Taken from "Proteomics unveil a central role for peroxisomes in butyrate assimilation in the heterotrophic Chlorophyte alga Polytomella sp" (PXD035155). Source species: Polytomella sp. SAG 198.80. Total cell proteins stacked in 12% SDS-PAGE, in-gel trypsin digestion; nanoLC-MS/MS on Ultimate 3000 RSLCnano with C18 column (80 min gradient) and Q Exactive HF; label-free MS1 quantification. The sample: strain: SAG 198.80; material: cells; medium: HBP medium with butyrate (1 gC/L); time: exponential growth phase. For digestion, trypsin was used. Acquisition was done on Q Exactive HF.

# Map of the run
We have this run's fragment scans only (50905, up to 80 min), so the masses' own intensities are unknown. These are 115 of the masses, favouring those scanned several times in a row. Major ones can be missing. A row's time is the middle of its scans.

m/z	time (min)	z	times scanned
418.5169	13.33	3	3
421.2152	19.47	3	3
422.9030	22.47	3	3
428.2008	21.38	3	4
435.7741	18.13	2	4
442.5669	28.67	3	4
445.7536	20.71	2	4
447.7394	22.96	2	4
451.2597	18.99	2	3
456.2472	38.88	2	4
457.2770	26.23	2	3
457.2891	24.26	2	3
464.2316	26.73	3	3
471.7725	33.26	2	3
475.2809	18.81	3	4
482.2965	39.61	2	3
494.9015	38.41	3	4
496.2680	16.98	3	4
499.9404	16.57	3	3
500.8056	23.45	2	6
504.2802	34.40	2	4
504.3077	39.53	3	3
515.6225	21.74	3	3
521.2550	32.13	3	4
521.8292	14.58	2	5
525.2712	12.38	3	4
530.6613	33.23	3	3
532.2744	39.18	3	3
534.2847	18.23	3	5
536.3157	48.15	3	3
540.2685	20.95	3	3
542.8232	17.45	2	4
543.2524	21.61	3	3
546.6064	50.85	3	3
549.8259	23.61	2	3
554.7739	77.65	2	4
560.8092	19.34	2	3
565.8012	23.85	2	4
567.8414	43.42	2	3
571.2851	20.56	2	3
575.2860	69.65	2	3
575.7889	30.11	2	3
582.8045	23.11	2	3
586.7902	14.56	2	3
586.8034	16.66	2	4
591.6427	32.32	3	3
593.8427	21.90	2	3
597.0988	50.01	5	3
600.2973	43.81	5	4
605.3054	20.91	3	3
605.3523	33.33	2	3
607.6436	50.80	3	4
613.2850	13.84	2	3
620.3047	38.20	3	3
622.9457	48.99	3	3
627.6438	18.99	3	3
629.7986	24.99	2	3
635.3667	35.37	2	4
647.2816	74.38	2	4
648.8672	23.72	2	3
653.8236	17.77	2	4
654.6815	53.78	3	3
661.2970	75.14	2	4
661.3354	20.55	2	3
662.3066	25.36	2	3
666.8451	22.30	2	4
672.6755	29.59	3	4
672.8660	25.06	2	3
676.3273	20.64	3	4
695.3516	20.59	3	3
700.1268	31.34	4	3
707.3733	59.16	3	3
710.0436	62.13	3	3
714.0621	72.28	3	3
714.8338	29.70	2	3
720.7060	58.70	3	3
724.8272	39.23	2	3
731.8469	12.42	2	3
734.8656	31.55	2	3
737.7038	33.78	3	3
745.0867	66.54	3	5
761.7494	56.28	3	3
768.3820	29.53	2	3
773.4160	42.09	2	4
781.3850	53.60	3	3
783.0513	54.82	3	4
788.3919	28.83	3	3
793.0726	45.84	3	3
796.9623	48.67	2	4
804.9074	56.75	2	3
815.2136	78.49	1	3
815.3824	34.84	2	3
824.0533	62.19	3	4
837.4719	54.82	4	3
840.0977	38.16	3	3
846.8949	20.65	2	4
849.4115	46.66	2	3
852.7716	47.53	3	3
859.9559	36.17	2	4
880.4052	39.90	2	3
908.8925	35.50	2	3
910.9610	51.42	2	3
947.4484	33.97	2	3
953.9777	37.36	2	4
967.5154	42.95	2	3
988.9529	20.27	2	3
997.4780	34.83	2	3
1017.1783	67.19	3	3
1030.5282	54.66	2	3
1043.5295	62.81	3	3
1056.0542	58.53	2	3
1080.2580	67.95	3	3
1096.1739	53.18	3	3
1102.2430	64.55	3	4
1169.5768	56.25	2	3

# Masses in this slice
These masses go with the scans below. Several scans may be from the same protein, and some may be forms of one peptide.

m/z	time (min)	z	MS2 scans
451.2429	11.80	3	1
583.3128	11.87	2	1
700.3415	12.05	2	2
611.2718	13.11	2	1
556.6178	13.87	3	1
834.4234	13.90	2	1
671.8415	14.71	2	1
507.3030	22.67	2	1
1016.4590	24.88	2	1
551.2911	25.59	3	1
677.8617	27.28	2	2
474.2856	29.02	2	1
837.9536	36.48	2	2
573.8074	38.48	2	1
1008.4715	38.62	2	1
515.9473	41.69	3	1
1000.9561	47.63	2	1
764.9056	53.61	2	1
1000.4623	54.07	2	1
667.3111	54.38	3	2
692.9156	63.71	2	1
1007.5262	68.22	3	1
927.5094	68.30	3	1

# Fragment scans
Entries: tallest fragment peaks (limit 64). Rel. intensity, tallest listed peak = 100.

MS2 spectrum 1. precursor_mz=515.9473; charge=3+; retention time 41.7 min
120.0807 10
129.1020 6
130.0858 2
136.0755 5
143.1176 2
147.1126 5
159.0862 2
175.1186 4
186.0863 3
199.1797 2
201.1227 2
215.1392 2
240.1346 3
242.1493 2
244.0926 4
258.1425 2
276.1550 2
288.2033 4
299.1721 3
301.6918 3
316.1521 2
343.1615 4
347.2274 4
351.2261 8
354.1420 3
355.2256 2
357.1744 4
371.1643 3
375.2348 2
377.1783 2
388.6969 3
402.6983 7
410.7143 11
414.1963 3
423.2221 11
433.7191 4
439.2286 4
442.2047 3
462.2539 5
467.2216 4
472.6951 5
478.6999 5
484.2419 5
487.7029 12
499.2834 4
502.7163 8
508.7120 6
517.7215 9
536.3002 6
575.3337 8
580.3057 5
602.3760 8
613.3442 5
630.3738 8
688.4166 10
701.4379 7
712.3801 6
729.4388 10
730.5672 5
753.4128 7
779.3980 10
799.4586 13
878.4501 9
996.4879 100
Call: ANGQILAVNEIFEK (confidence 99%)
From: 60S ribosomal protein L18a (PPAR00522_LOCUS14045, A0A7S0YJ75, Polytomella parva)
Assignments: y1 +K = 147.1126; y2 +E = 276.1550; y3 +F = 423.2221; y4 +I = 536.3002; y6 +NE = 779.3980; y7 +V = 878.4501; b2 +AN = 186.0863; b4 +GQ = 371.1643; b5 +I = 484.2419; y1-18 = 129.1020; y1-17 = 130.0858; y2-18 = 258.1425; b4-17 = 354.1420; b5-17 = 467.2216; b6-17 = 580.3057; imm. F = 120.0807

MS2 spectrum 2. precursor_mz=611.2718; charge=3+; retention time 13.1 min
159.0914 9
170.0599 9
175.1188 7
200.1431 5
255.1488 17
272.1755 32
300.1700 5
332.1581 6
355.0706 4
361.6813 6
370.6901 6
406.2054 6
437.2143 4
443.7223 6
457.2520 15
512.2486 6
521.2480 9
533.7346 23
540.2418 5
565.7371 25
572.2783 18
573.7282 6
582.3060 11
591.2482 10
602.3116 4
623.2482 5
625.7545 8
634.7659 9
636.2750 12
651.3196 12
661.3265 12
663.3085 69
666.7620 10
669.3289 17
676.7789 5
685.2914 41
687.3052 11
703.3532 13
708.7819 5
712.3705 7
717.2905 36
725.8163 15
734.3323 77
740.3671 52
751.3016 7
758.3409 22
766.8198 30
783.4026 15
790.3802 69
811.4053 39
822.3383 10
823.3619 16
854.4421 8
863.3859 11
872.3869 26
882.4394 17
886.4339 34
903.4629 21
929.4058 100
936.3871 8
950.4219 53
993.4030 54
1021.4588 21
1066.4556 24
Call: RSSHQGGSGGEGNSSSSPR picked at isotope +1 (confidence 35%)
Assignments: y1 +R = 175.1188; y2 +P = 272.1755; y7 = 734.3323; y2-17 = 255.1488; b6-17 = 636.2750; b12-18^2+ = 540.2418

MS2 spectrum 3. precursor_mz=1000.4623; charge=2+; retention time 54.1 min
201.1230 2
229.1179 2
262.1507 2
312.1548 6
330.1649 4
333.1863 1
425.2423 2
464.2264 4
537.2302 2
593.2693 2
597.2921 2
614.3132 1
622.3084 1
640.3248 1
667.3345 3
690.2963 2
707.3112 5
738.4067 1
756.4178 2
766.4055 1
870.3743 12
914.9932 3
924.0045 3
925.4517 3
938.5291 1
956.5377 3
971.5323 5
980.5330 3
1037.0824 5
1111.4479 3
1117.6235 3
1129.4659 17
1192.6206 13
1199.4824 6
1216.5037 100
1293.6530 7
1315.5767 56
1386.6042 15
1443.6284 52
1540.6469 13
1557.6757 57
Call: DLTLNGAVSQMYNEMASR (confidence 99%)
From: 60S ribosomal protein L18a (PPAR00522_LOCUS14045, A0A7S0YJ75, Polytomella parva)
Assignments: y2 +SR = 262.1507; y3 +A = 333.1863; y4 +M = 464.2264; y5 +E = 593.2693; y6 +N = 707.3112; y7 +Y = 870.3743; y9 +QM = 1129.4659; y10 +S = 1216.5037; y11 +V = 1315.5767; y12 +A = 1386.6042; y13 +G = 1443.6284; y14 +N = 1557.6757; b2 +DL = 229.1179; b3 +T = 330.1649; b6 +LNG = 614.3132; y10-17 = 1199.4824; y14-17 = 1540.6469; b3-18 = 312.1548; b4-18 = 425.2423; b6-17 = 597.2921; b7-18 = 667.3345; b8-18 = 766.4055; a2 = 201.1230

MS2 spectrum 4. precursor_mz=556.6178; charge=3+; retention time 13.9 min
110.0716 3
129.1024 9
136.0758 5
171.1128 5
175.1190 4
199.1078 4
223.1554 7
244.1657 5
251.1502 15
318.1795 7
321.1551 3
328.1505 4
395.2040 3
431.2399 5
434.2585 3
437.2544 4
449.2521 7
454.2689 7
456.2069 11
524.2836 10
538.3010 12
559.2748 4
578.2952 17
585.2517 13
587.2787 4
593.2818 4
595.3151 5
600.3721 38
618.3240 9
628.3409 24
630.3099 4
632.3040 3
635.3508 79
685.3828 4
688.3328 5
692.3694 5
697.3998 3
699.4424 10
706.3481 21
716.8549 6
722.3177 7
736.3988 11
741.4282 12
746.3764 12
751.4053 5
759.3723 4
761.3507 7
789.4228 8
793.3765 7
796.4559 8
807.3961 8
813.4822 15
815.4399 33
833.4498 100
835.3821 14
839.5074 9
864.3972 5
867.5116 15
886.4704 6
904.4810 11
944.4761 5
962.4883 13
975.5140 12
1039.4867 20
Call: HLPTEQEPTPTVYR (confidence 99%)
From: 60S ribosomal protein L18a (PPAR00522_LOCUS14045, A0A7S0YJ75, Polytomella parva)
Assignments: y1 +R = 175.1190; y3 +VY = 437.2544; y4 +T = 538.3010; y5 +P = 635.3508; y5^2+ = 318.1795; y6 +T = 736.3988; y7 +P = 833.4498; y8 +E = 962.4883; b2 +HL = 251.1502; b4 +PT = 449.2521; b5 +E = 578.2952; b6 +Q = 706.3481; b7 +E = 835.3821; y2-17 = 321.1551; y5-17 = 618.3240; y7-18 = 815.4399; y8-18 = 944.4761; b4-18 = 431.2399; b6-18 = 688.3328; a2 = 223.1554; a7 = 807.3961; int(PT-28) = 171.1128; int(PT) = 199.1078; int(PTE) = 328.1505; int(PTEQ) = 456.2069; int(PTEQE) = 585.2517; imm. H = 110.0716; imm. Y = 136.0758

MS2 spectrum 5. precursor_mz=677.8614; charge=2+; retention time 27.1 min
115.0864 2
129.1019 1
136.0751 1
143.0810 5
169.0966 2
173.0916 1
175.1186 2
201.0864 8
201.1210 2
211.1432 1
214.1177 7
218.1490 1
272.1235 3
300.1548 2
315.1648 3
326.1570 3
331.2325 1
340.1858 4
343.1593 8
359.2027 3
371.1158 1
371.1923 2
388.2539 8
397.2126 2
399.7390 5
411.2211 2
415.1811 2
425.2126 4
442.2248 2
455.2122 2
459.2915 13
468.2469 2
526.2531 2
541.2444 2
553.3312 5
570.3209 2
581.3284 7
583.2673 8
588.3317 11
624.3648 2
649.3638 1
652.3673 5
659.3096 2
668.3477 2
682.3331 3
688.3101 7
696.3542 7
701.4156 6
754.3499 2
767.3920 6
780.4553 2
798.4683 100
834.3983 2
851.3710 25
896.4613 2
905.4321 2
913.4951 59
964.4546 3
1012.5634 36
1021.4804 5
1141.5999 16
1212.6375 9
Call: AAAEVDPLEAGLAK (confidence 99%)
From: Plastid triose phosphate/phosphate translocator (A6XGR6, Polytomella parva)
Assignments: y2 +AK = 218.1490; y3 +L = 331.2325; y4 +G = 388.2539; y5 +A = 459.2915; y6 +E = 588.3317; y7 +L = 701.4156; y8 +P = 798.4683; y8^2+ = 399.7390; y9 +D = 913.4951; y10 +V = 1012.5634; y11 +E = 1141.5999; y12 +A = 1212.6375; b2 +AA = 143.0810; b3 +A = 214.1177; b4 +E = 343.1593; b5 +V = 442.2248; b8 +DPL = 767.3920; y1-18 = 129.1019; y2-17 = 201.1210; y6-18 = 570.3209; y8-18 = 780.4553; y9-17 = 896.4613; a2 = 115.0864; a4 = 315.1648; int(AE-28) = 173.0916; int(AE) = 201.0864; int(PL) = 211.1432; int(AAE) = 272.1235; int(AEV) = 300.1548; int(PLE) = 340.1858; int(AAEV) = 371.1923; int(PLEA) = 411.2211; int(AEVD) = 415.1811; int(DPLE) = 455.2122; int(PLEAG) = 468.2469; int(PLEAGL) = 581.3284

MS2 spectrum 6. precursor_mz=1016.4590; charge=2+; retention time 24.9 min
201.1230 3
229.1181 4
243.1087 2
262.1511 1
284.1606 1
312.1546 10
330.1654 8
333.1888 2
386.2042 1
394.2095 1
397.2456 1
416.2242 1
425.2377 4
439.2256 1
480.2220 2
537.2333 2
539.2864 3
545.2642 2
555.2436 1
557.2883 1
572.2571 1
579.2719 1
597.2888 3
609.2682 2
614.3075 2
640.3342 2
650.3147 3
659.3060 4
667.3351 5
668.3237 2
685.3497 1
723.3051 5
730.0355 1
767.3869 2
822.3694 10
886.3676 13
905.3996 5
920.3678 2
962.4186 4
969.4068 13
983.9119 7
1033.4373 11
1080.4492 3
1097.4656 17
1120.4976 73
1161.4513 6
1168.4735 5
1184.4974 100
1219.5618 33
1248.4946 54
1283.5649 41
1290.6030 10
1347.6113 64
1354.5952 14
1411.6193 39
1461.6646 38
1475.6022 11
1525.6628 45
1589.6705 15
Relative to scan 3, this peptide measures about 31.99 Da heavier. Recurring here: that scan's b2, b3, b6, y2 and y3. Moved by the same mass: that scan's y9 to 1161.4513, y10 to 1248.4946, y13 to 1475.6022, y14 to 1589.6705.
Call: DLTLNGAVSQM[Oxidation]YNEM[Oxidation]ASR (confidence 99%)
From: 60S ribosomal protein L18a (PPAR00522_LOCUS14045, A0A7S0YJ75, Polytomella parva)
Assignments: y2 +SR = 262.1511; y3 +A = 333.1888; y4 +M[Oxidation] = 480.2220; y5 +E = 609.2682; y6 +N = 723.3051; y7 +Y = 886.3676; y9 +QM[Oxidation] = 1161.4513; y10 +S = 1248.4946; y13 +GAV = 1475.6022; y14 +N = 1589.6705; b2 +DL = 229.1181; b3 +T = 330.1654; b5 +LN = 557.2883; b6 +G = 614.3075; b7 +A = 685.3497; y4-64 = 416.2242; y5-64 = 545.2642; y6-64 = 659.3060; y7-64 = 822.3694; y8-64 = 969.4068; y9-64 = 1097.4656; y10-64 = 1184.4974; y11-64 = 1283.5649; y12-64 = 1354.5952; y13-64 = 1411.6193; y14-64 = 1525.6628; b3-18 = 312.1546; b4-18 = 425.2377; b5-18 = 539.2864; b6-17 = 597.2888; b7-18 = 667.3351; b7-17 = 668.3237; b8-17 = 767.3869; a2 = 201.1230; int(NGA) = 243.1087; int(TLNG) = 386.2042

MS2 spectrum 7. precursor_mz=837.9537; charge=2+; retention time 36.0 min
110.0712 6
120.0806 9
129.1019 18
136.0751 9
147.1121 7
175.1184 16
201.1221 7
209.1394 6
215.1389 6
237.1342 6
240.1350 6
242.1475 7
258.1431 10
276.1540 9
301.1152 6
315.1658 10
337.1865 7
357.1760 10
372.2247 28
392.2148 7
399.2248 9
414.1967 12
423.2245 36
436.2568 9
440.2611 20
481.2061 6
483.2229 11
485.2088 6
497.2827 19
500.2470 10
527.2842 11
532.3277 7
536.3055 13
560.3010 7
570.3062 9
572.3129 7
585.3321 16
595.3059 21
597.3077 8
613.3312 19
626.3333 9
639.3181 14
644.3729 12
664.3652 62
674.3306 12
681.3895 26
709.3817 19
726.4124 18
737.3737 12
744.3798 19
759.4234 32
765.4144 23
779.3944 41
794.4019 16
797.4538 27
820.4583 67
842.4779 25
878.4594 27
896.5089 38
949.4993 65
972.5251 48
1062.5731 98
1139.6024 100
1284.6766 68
Compared with scan 1, the neutral mass is about 129.07 Da heavier. Shared peaks include that scan's y1, y2, y3, y4, y6 and y7. Shifted by that mass: that scan's b2 to 315.1658 (b3 here), b4 to 500.2470 (b5 here).
Call: KAN[Deamidated]GQILAVNEIFEK (confidence 90%)
From: 60S ribosomal protein L18a (PPAR00522_LOCUS14045, A0A7S0YJ75, Polytomella parva)
Assignments: y1 +K = 147.1121; y2 +E = 276.1540; y3 +F = 423.2245; y4 +I = 536.3055; y6 +NE = 779.3944; y7 +V = 878.4594; y8 +A = 949.4993; y9 +L = 1062.5731; b3 +KAN[Deamidated] = 315.1658; b5 +GQ = 500.2470; b6 +I = 613.3312; b7 +L = 726.4124; b8 +A = 797.4538; b8^2+ = 399.2248; b9 +V = 896.5089; b11 +NE = 1139.6024; b11^2+ = 570.3062; y1-18 = 129.1019; y2-18 = 258.1431; b5-17 = 483.2229; b7-17 = 709.3817; a6 = 585.3321; int(QI) = 242.1475; int(N[Deamidated]GQ) = 301.1152; int(NEI) = 357.1760; int(N[Deamidated]GQI) = 414.1967; imm. F = 120.0806

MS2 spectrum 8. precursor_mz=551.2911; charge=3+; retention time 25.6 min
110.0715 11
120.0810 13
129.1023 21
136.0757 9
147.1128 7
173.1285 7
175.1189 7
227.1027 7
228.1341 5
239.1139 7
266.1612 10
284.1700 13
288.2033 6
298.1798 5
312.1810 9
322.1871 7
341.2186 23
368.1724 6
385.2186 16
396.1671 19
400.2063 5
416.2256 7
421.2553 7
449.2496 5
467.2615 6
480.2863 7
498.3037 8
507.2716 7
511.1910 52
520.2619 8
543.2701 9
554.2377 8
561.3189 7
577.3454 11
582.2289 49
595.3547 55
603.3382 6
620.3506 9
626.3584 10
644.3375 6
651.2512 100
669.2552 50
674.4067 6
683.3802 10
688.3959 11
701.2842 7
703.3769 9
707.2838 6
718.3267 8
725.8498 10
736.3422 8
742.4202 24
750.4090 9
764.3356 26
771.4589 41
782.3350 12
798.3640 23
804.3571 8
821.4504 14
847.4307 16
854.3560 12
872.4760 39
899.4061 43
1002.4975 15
Call: [Gln->pyro-Glu]-QFHDASIKFPITHK (confidence 99%)
From: 60S ribosomal protein L18a (PPAR00522_LOCUS14045, A0A7S0YJ75, Polytomella parva)
Assignments: y1 +K = 147.1128; y2 +H = 284.1700; y3 +T = 385.2186; y4 +I = 498.3037; y5 +P = 595.3547; y5^2+ = 298.1798; y6 +F = 742.4202; b3 +[Gln->pyro-Glu]-QFH = 396.1671; b4 +D = 511.1910; b5 +A = 582.2289; b6 +S = 669.2552; b7 +I = 782.3350; y1-18 = 129.1023; y2-18 = 266.1612; y4-18 = 480.2863; y5-18 = 577.3454; b6-18 = 651.2512; b7-18 = 764.3356; a3 = 368.1724; a5 = 554.2377; int(TH) = 239.1139; int(PITH) = 449.2496; imm. H = 110.0715; imm. F = 120.0810
Further peaks fit a co-eluting peptide: LLHGAQTQLVFTPPK (3+), giving y3 = 341.2186; b4 = 421.2553; b6 = 620.3506; y6 = 688.3959

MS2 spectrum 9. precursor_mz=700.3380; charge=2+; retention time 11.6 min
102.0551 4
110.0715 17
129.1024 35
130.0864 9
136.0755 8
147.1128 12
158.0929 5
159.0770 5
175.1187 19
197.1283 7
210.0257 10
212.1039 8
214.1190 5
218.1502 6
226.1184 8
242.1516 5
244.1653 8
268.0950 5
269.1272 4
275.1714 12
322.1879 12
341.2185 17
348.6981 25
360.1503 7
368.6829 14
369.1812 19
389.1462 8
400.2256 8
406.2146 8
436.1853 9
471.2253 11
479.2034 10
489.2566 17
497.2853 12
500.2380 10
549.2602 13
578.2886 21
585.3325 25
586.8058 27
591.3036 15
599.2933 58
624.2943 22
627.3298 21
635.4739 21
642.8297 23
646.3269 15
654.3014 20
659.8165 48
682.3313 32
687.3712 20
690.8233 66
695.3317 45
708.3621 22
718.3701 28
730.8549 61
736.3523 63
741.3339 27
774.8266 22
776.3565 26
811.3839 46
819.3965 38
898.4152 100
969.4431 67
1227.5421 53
Call: unknown

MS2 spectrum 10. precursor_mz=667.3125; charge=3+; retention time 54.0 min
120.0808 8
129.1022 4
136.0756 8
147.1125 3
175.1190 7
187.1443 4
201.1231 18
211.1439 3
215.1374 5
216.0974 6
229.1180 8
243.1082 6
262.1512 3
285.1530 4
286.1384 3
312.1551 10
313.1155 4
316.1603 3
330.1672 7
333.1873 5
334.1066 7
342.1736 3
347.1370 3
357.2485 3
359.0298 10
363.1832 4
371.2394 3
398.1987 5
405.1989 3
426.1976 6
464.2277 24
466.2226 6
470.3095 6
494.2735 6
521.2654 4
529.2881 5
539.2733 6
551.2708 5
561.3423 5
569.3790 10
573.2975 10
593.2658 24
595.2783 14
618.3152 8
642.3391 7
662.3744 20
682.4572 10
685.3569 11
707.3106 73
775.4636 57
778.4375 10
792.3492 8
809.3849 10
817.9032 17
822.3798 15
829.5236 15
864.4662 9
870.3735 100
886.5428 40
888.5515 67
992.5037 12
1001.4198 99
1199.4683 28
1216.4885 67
The same neutral mass as scan 3, in a different charge state and at about the same time. Shared peaks include scan 3's b3, y2, y3, y4, y5, y6, y7 and y10.
Call: DLTLNGAVSQMYNEMASR (confidence 99%)
From: 60S ribosomal protein L18a (PPAR00522_LOCUS14045, A0A7S0YJ75, Polytomella parva)
Assignments: y1 +R = 175.1190; y2 +S = 262.1512; y3 +A = 333.1873; y4 +M = 464.2277; y5 +E = 593.2658; y6 +N = 707.3106; y7 +Y = 870.3735; y8 +M = 1001.4198; y10 +SQ = 1216.4885; b2 +DL = 229.1180; b3 +T = 330.1672; b7 = 685.3569; y3-17 = 316.1603; y10-17 = 1199.4683; b3-18 = 312.1551; b5-18 = 539.2733; a2 = 201.1231; int(LT-28) = 187.1443; int(LT) = 215.1374; int(SQ) = 216.0974; int(NGA) = 243.1082; int(LNG) = 285.1530; int(NGAV) = 342.1736; int(SQM) = 347.1370; imm. Y = 136.0756
Further peaks fit a co-eluting peptide: SMDLGFLVVPVR (2+), giving b3 = 334.1066; y3 = 371.2394; y4 = 470.3095; y5 = 569.3790; y6 = 682.4572; y7 = 829.5236

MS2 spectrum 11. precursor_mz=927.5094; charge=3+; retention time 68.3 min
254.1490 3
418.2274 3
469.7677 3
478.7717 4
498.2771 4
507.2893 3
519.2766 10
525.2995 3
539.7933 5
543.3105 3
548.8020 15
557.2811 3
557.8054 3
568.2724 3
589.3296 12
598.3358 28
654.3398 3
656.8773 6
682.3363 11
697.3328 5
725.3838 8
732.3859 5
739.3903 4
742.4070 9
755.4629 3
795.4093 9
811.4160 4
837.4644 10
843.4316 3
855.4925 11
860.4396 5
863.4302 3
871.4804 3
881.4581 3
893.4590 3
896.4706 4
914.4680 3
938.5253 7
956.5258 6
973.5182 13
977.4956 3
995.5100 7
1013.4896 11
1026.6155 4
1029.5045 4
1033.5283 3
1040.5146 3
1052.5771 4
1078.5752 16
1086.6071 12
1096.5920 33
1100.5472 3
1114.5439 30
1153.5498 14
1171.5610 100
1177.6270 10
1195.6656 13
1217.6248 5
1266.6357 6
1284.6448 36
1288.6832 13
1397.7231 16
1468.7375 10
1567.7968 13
Call: QVLTTQALTGTVVALIGTW[Dioxidation]LYTEAAK (confidence 90%)
From: Plastid triose phosphate/phosphate translocator (A6XGR6, Polytomella parva)
Assignments: y4 = 418.2274; y5 +T = 519.2766; y6 +Y = 682.3363; y7 +L = 795.4093; y8 +W[Dioxidation] = 1013.4896; y9 +T = 1114.5439; y10 +G = 1171.5610; y11 +I = 1284.6448; y12 +L = 1397.7231; b5 = 543.3105; b7 +QA = 742.4070; b8 +L = 855.4925; b9 +T = 956.5258; y10-18 = 1153.5498; y11-18 = 1266.6357; b5-18 = 525.2995; b6-17 = 654.3398; b7-17 = 725.3838; b9-18 = 938.5253; b11-18 = 1096.5920; b12-18 = 1195.6656

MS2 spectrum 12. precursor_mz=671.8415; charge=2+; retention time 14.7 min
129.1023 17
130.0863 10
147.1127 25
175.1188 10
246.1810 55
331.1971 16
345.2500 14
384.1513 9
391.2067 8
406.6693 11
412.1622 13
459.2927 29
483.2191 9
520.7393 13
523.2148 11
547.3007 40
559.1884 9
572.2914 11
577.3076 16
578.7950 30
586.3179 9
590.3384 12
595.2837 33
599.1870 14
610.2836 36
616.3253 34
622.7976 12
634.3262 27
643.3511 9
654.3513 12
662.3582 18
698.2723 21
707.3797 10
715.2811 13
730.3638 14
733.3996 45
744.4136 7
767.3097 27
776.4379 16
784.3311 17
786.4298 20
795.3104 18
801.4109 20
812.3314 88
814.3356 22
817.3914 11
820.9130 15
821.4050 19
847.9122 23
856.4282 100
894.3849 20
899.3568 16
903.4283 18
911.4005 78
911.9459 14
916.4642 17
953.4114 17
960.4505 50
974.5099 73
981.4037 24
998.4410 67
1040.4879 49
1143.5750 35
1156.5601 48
Call: VSPVGHGVC[Trioxidation]NVVK (confidence 90%)
From: Plastid triose phosphate/phosphate translocator (A6XGR6, Polytomella parva)
Assignments: y1 +K = 147.1127; y2 +V = 246.1810; y3 +V = 345.2500; y4 +N = 459.2927; y5 +C[Trioxidation] = 610.2836; y8 +HGV = 903.4283; y9 +G = 960.4505; y11 +PV = 1156.5601; y11^2+ = 578.7950; b6 = 577.3076; b7 +G = 634.3262; b8 +V = 733.3996; b10 +C[Trioxidation]N = 998.4410; y1-18 = 129.1023; y1-17 = 130.0863; b7-18 = 616.3253; b10-17 = 981.4037; int(PVGH) = 391.2067; int(PVGHGV) = 547.3007

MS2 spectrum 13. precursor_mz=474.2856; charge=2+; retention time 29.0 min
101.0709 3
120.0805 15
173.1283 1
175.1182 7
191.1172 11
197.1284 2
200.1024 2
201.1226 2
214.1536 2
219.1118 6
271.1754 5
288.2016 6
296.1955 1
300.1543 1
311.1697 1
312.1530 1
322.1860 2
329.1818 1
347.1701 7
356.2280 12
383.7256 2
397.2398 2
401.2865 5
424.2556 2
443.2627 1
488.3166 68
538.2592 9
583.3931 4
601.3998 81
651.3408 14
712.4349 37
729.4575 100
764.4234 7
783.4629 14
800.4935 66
Call: FAQISIIR (confidence 99%)
From: 60S ribosomal protein L18a (PPAR00522_LOCUS14045, A0A7S0YJ75, Polytomella parva)
Assignments: y1 +R = 175.1182; y2 +I = 288.2016; y3 +I = 401.2865; y4 +S = 488.3166; y5 +I = 601.3998; y6 +Q = 729.4575; y7 +A = 800.4935; b2 +FA = 219.1118; b3 +Q = 347.1701; y2-17 = 271.1754; y5-18 = 583.3931; y6-17 = 712.4349; y6-18^2+ = 356.2280; y7-17 = 783.4629; a2 = 191.1172; int(IS-28) = 173.1283; int(AQ) = 200.1024; int(IS) = 201.1226; int(QIS-18) = 311.1697; int(QIS) = 329.1818; imm. Q = 101.0709; imm. F = 120.0805

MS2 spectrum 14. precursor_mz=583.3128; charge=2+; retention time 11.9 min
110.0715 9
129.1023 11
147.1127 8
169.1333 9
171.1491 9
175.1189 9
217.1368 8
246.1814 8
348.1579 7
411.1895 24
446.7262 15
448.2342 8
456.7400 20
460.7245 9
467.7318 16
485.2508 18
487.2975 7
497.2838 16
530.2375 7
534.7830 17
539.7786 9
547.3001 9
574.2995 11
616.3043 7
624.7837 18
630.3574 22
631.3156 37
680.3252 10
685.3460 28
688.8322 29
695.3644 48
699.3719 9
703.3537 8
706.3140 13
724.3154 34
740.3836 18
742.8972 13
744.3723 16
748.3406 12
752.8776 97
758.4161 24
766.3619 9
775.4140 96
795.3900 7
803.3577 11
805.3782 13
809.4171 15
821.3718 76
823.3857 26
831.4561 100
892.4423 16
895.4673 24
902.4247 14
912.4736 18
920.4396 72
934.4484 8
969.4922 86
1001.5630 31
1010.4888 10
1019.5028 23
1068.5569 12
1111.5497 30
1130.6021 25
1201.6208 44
Against scan 12, this peptide measures about 177.06 Da lighter. The peaks in common include that scan's y1 and y2. Shifted by that mass: that scan's b10 to 821.3718 (b8 here).
Call: PVGHGVC[Carbamidomethyl]NVVK (confidence 99%)
From: Plastid triose phosphate/phosphate translocator (A6XGR6, Polytomella parva)
Assignments: y1 +K = 147.1127; y2 +V = 246.1814; y7 = 775.4140; y8 +H = 912.4736; y8^2+ = 456.7400; y9 +G = 969.4922; y9^2+ = 485.2508; y10 +V = 1068.5569; y10^2+ = 534.7830; b5 = 448.2342; b6 +V = 547.3001; b8 +C[Carbamidomethyl]N = 821.3718; b8^2+ = 411.1895; b9 +V = 920.4396; b9^2+ = 460.7245; b10 +V = 1019.5028; y1-18 = 129.1023; b8-18 = 803.3577; b9-18 = 902.4247; a2 = 169.1333; a9 = 892.4423; imm. H = 110.0715

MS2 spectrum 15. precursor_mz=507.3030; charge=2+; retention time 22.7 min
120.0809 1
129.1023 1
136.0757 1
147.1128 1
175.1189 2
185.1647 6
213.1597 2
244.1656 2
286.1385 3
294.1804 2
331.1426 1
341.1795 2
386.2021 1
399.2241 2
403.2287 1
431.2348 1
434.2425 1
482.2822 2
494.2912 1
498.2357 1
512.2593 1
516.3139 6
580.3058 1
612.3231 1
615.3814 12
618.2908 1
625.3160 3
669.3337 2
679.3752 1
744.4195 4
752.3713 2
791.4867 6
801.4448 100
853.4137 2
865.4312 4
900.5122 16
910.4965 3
Call: LVGEVLVER (confidence 99%)
From: Prefoldin subunit 2 (PPAR00522_LOCUS16752, A0A7S0VD46, Polytomella parva)
Assignments: y1 +R = 175.1189; y3 +VE = 403.2287; y4 +L = 516.3139; y5 +V = 615.3814; y6 +E = 744.4195; y7 +G = 801.4448; y8 +V = 900.5122; b2 +LV = 213.1597; b4 +GE = 399.2241; y3-17 = 386.2021; a2 = 185.1647; int(VGE) = 286.1385

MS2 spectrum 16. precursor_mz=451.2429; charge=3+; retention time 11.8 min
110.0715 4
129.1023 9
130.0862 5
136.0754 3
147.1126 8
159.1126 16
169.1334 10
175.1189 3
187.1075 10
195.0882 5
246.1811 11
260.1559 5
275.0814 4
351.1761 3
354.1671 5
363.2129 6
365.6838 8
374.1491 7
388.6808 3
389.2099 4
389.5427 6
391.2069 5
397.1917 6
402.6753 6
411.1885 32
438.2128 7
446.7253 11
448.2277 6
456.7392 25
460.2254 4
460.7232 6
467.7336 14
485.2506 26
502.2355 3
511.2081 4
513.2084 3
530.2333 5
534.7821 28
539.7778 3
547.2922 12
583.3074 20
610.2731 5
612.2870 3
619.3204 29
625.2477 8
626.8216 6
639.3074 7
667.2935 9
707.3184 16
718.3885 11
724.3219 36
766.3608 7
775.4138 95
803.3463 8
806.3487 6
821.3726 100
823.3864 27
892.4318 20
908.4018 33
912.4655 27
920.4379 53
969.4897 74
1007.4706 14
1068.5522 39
Compared with scan 12, this peptide measures about 9.04 Da heavier. Shared peaks include that scan's y1 and y2. Shifted by that mass, divided by the ion's charge: scan 12's b10 to 1007.4706, y5 to 619.3204, y8 to 912.4655, y9 to 969.4897, y11^2+ to 583.3074.
Call: VSPVGHGVC[Carbamidomethyl]NVVK (confidence 99%)
From: Plastid triose phosphate/phosphate translocator (A6XGR6, Polytomella parva)
Assignments: y1 +K = 147.1126; y2 +V = 246.1811; y5 +C[Carbamidomethyl]NV = 619.3204; y6 +V = 718.3885; y7 +G = 775.4138; y8 +H = 912.4655; y8^2+ = 456.7392; y9 +G = 969.4897; y9^2+ = 485.2506; y10 +V = 1068.5522; y10^2+ = 534.7821; y11^2+ +P = 583.3074; y11^3+ = 389.2099; y12^2+ +S = 626.8216; b2 +VS = 187.1075; b10 = 1007.4706; y1-18 = 129.1023; y1-17 = 130.0862; y8-17^2+ = 448.2277; b9-18^2+ = 438.2128; a2 = 159.1126; int(GH) = 195.0882; int(C[Carbamidomethyl]N) = 275.0814; int(VGHG) = 351.1761; int(VC[Carbamidomethyl]N) = 374.1491; int(PVGH) = 391.2069; imm. H = 110.0715

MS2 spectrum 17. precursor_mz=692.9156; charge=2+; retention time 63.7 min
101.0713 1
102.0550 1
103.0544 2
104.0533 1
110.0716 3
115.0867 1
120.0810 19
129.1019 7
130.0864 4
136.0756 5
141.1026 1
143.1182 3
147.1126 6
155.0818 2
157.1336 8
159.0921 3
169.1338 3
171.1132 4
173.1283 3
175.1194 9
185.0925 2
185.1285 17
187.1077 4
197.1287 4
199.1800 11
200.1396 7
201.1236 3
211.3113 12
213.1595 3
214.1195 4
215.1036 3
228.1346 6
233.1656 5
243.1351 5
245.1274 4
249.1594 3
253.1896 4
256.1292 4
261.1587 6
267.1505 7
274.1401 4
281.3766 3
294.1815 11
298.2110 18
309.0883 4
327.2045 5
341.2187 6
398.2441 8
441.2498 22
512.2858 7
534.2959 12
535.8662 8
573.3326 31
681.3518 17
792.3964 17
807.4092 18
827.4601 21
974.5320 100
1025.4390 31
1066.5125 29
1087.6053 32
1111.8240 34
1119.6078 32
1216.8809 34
Call: IAIIFSSVIFFK (confidence 99%)
From: Plastid triose phosphate/phosphate translocator (A6XGR6, Polytomella parva)
Assignments: y1 +K = 147.1126; y2 +F = 294.1815; y3 +F = 441.2498; y7 = 827.4601; y8 +F = 974.5320; y9 +I = 1087.6053; b2 +IA = 185.1285; b3 +I = 298.2110; y1-18 = 129.1019; y1-17 = 130.0864; a2 = 157.1336; int(SSV-18) = 256.1292; int(SSV) = 274.1401; imm. F = 120.0810

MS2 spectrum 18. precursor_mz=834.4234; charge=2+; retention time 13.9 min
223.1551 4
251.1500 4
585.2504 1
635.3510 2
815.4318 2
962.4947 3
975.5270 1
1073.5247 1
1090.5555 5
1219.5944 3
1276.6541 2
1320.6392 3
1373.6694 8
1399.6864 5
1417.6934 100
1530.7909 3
Same neutral mass as scan 4, at another charge and at about the same time. Recurring here: scan 4's b2, y5 and y8.
Call: HLPTEQEPTPTVYR (confidence 99%)
From: 60S ribosomal protein L18a (PPAR00522_LOCUS14045, A0A7S0YJ75, Polytomella parva)
Assignments: y5 = 635.3510; y8 +EPT = 962.4947; y9 +Q = 1090.5555; y10 +E = 1219.5944; y11 +T = 1320.6392; y12 +P = 1417.6934; y13 +L = 1530.7909; b2 +HL = 251.1500; y9-17 = 1073.5247; y12-18 = 1399.6864; a2 = 223.1551; int(PTEQE) = 585.2504

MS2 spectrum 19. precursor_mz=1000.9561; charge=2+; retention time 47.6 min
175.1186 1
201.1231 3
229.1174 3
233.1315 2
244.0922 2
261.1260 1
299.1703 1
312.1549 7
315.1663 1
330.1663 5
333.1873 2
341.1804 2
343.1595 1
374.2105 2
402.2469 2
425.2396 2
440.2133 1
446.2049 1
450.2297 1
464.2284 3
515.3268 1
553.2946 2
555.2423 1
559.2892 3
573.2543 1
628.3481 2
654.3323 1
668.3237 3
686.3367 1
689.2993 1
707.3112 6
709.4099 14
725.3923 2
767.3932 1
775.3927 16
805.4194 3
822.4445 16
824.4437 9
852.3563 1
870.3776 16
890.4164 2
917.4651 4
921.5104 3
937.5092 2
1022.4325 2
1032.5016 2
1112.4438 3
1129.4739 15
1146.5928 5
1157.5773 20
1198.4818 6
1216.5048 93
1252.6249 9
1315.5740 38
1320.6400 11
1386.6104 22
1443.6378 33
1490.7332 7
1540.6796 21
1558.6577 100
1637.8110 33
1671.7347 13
Compared with scan 10, the neutral mass is about 0.98 Da heavier. Shared peaks include scan 10's b2, b3, y1, y3, y4, y6, y7 and y10. Shifted by that mass: scan 10's b7 to 686.3367.
Call: DLTLN[Deamidated]GAVSQMYNEMASR (confidence 99%)
From: 60S ribosomal protein L18a (PPAR00522_LOCUS14045, A0A7S0YJ75, Polytomella parva)
Assignments: y1 +R = 175.1186; y3 +AS = 333.1873; y4 +M = 464.2284; y6 +NE = 707.3112; y7 +Y = 870.3776; y9 +QM = 1129.4739; y10 +S = 1216.5048; y11 +V = 1315.5740; y12 +A = 1386.6104; y13 +G = 1443.6378; y14 +N[Deamidated] = 1558.6577; y15 +L = 1671.7347; b2 +DL = 229.1174; b3 +T = 330.1663; b7 = 686.3367; y6-18 = 689.2993; y7-18 = 852.3563; y9-17 = 1112.4438; b3-18 = 312.1549; b4-18 = 425.2396; b7-18 = 668.3237; b8-18 = 767.3932; a2 = 201.1231; int(NE) = 244.0922; int(VSQ) = 315.1663; int(N[Deamidated]GAV) = 343.1595; int(VSQM) = 446.2049

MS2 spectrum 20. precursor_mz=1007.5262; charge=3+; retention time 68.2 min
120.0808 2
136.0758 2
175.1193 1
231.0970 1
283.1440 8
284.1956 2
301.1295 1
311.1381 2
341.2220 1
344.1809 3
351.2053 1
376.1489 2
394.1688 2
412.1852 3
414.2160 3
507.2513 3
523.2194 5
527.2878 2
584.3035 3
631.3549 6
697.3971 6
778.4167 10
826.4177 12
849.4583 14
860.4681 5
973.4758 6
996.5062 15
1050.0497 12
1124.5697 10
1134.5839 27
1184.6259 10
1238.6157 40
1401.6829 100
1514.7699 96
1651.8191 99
Call: FYTELVAVGLLYHLYNQFAFNTLQR (confidence 99%)
From: Plastid triose phosphate/phosphate translocator (A6XGR6, Polytomella parva)
Assignments: y1 +R = 175.1193; y5 = 631.3549; y6 +F = 778.4167; y7 +A = 849.4583; y9 +QF = 1124.5697; y10 +N = 1238.6157; y11 +Y = 1401.6829; y12 +L = 1514.7699; y13 +H = 1651.8191; y13^2+ = 826.4177; y19^2+ = 1134.5839; b2 +FY = 311.1381; b3 +T = 412.1852; b3-18 = 394.1688; b4-18 = 523.2194; a2 = 283.1440; int(TE) = 231.0970; int(LVA) = 284.1956; int(YH) = 301.1295; int(TEL) = 344.1809; imm. F = 120.0808; imm. Y = 136.0758

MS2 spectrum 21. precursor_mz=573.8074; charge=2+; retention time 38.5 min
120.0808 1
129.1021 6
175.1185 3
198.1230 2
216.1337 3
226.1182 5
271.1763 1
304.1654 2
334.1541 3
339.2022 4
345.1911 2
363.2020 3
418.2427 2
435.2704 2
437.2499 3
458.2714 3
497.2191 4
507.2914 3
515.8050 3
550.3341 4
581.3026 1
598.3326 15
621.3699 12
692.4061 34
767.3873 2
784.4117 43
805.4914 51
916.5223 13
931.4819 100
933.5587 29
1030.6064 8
Call: SKFWYFLR (confidence 99%)
From: 60S ribosomal protein L18a (PPAR00522_LOCUS14045, A0A7S0YJ75, Polytomella parva)
Assignments: y1 +R = 175.1185; y3 +FL = 435.2704; y4 +Y = 598.3326; y5 +W = 784.4117; y6 +F = 931.4819; b2 +SK = 216.1337; b3 +F = 363.2020; y2-17 = 271.1763; y3-17 = 418.2427; y4-17 = 581.3026; y5-17 = 767.3873; b2-18 = 198.1230; b3-18 = 345.1911; int(FW) = 334.1541; int(FWY) = 497.2191; imm. F = 120.0808
Further peaks fit a co-eluting peptide: LPQLAAIVYR (2+), giving b3 = 339.2022; y3 = 437.2499; y4 = 550.3341; y5 = 621.3699; y6 = 692.4061; y7 = 805.4914; y9 = 1030.6064

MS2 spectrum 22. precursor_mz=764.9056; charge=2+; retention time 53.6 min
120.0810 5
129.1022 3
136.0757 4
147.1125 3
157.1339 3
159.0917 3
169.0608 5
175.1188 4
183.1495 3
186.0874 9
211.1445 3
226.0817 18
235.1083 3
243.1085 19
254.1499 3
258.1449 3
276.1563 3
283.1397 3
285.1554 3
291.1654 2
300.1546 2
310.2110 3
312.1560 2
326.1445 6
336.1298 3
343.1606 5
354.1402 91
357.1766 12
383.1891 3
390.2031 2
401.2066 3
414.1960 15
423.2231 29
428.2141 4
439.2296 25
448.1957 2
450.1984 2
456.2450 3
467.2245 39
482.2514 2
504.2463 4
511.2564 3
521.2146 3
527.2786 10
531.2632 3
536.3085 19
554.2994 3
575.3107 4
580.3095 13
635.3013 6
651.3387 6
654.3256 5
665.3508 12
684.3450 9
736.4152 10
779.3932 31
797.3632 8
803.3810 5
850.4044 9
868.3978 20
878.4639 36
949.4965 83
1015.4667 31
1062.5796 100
Compared with scan 1, the neutral mass is about 17.02 Da lighter. The peaks in common include that scan's b2, y1, y2, y3, y4, y6 and y7. Moved by the same mass: that scan's b4 to 354.1402, b5 to 467.2245.
Call: ANGQ[Ammonia-loss]ILAVNEIFEK (confidence 65%); or AN[Ammonia-loss]GQILAVNEIFEK (confidence 5%)
Positional isomers that this scan does not fully resolve.
From: 60S ribosomal protein L18a (PPAR00522_LOCUS14045, A0A7S0YJ75, Polytomella parva), if the peptide is right
Assignments (top candidate): y1 +K = 147.1125; y2 +E = 276.1563; y3 +F = 423.2231; y4 +I = 536.3085; y5 +E = 665.3508; y6 +N = 779.3932; y7 +V = 878.4639; y8 +A = 949.4965; y9 +L = 1062.5796; b2 +AN = 186.0874; b3 +G = 243.1085; b4 +Q[Ammonia-loss] = 354.1402; b5 +I = 467.2245; b6 +L = 580.3095; b7 +A = 651.3387; y1-18 = 129.1022; y2-18 = 258.1449; b2-17 = 169.0608; b3-17 = 226.0817; b4-18 = 336.1298; b5-17 = 450.1984; a4 = 326.1445; a5 = 439.2296; int(AVN) = 285.1554; int(VNE) = 343.1606; int(NEI) = 357.1766; int(EIF) = 390.2031; int(AVNE) = 414.1960; int(VNEI) = 456.2450; int(NEIF) = 504.2463; imm. F = 120.0810

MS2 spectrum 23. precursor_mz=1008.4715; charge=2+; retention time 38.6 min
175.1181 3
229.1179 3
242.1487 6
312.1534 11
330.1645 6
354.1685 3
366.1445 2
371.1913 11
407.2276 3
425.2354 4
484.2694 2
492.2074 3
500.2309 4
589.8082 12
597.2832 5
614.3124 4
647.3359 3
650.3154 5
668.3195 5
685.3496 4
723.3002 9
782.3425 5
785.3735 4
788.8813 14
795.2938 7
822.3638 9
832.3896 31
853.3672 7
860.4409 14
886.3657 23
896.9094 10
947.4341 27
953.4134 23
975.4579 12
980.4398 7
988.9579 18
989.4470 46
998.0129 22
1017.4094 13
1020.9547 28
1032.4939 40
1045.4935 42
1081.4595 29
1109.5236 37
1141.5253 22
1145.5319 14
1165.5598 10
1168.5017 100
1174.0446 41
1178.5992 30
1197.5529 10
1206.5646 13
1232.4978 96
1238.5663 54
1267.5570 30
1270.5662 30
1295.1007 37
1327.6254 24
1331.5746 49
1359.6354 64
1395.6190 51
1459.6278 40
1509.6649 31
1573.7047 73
Compared with scan 6, this peptide measures about 15.97 Da lighter. Shared peaks include that scan's b2, b3, b6, b7, y6 and y7. Shifted by that mass: that scan's y10 to 1232.4978, y13 to 1459.6278.
Call: DLTLNGAVSQMYNEM[Oxidation]ASR (confidence 90%)
From: 60S ribosomal protein L18a (PPAR00522_LOCUS14045, A0A7S0YJ75, Polytomella parva)
Assignments: y1 +R = 175.1181; y6 = 723.3002; y7 +Y = 886.3657; y8 +M = 1017.4094; y10 +SQ = 1232.4978; y11 +V = 1331.5746; y13 +GA = 1459.6278; b2 +DL = 229.1179; b3 +T = 330.1645; b6 +LNG = 614.3124; b7 +A = 685.3496; y8-64 = 953.4134; y10-64 = 1168.5017; y13-64 = 1395.6190; y14-64 = 1509.6649; b3-18 = 312.1534; b4-18 = 425.2354; b6-17 = 597.2832; b7-17 = 668.3195

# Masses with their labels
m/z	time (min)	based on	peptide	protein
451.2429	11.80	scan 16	VSPVGHGVC[Carbamidomethyl]NVVK	Plastid triose phosphate/phosphate translocator (A6XGR6)
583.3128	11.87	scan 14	PVGHGVC[Carbamidomethyl]NVVK	Plastid triose phosphate/phosphate translocator (A6XGR6)
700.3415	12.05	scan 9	unlabelled	-
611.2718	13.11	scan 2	RSSHQGGSGGEGNSSSSPR picked at isotope +1 (only a guess)	-
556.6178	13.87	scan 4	HLPTEQEPTPTVYR	60S ribosomal protein L18a (A0A7S0YJ75)
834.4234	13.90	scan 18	HLPTEQEPTPTVYR	60S ribosomal protein L18a (A0A7S0YJ75)
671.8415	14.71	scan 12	VSPVGHGVC[Trioxidation]NVVK	Plastid triose phosphate/phosphate translocator (A6XGR6)
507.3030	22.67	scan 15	LVGEVLVER	Prefoldin subunit 2 (A0A7S0VD46)
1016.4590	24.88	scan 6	DLTLNGAVSQM[Oxidation]YNEM[Oxidation]ASR	60S ribosomal protein L18a (A0A7S0YJ75)
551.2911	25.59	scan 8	[Gln->pyro-Glu]-QFHDASIKFPITHK	60S ribosomal protein L18a (A0A7S0YJ75)
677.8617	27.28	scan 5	AAAEVDPLEAGLAK	Plastid triose phosphate/phosphate translocator (A6XGR6)
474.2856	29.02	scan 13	FAQISIIR	60S ribosomal protein L18a (A0A7S0YJ75)
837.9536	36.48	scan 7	KAN[Deamidated]GQILAVNEIFEK	60S ribosomal protein L18a (A0A7S0YJ75)
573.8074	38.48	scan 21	SKFWYFLR	60S ribosomal protein L18a (A0A7S0YJ75)
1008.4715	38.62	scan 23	DLTLNGAVSQMYNEM[Oxidation]ASR	60S ribosomal protein L18a (A0A7S0YJ75)
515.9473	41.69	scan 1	ANGQILAVNEIFEK	60S ribosomal protein L18a (A0A7S0YJ75)
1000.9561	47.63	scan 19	DLTLN[Deamidated]GAVSQMYNEMASR	60S ribosomal protein L18a (A0A7S0YJ75)
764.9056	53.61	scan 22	ANGQ[Ammonia-loss]ILAVNEIFEK (uncertain)	60S ribosomal protein L18a (A0A7S0YJ75), if the peptide is right
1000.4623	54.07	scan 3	DLTLNGAVSQMYNEMASR	60S ribosomal protein L18a (A0A7S0YJ75)
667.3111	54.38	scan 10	DLTLNGAVSQMYNEMASR	60S ribosomal protein L18a (A0A7S0YJ75)
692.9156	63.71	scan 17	IAIIFSSVIFFK	Plastid triose phosphate/phosphate translocator (A6XGR6)
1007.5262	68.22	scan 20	FYTELVAVGLLYHLYNQFAFNTLQR	Plastid triose phosphate/phosphate translocator (A6XGR6)
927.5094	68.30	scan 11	QVLTTQALTGTVVALIGTW[Dioxidation]LYTEAAK	Plastid triose phosphate/phosphate translocator (A6XGR6)

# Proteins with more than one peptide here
- Scans 1, 3, 4, 6, 7, 8, 10, 13, 18, 19, 21 and 23: 7 peptides of 60S ribosomal protein L18a (PPAR00522_LOCUS14045, A0A7S0YJ75, Polytomella parva). These scans cover residues 18-31, 44-51, 58-72, 101-118, 123-130 and 146-159 of its 182 residues. Scan 22 may belong here too.
- Scans 5, 11, 12, 14, 16, 17 and 20: 6 peptides of Plastid triose phosphate/phosphate translocator (A6XGR6, Polytomella parva). These scans cover residues 64-77, 306-343 and 345-382 of its 387 residues.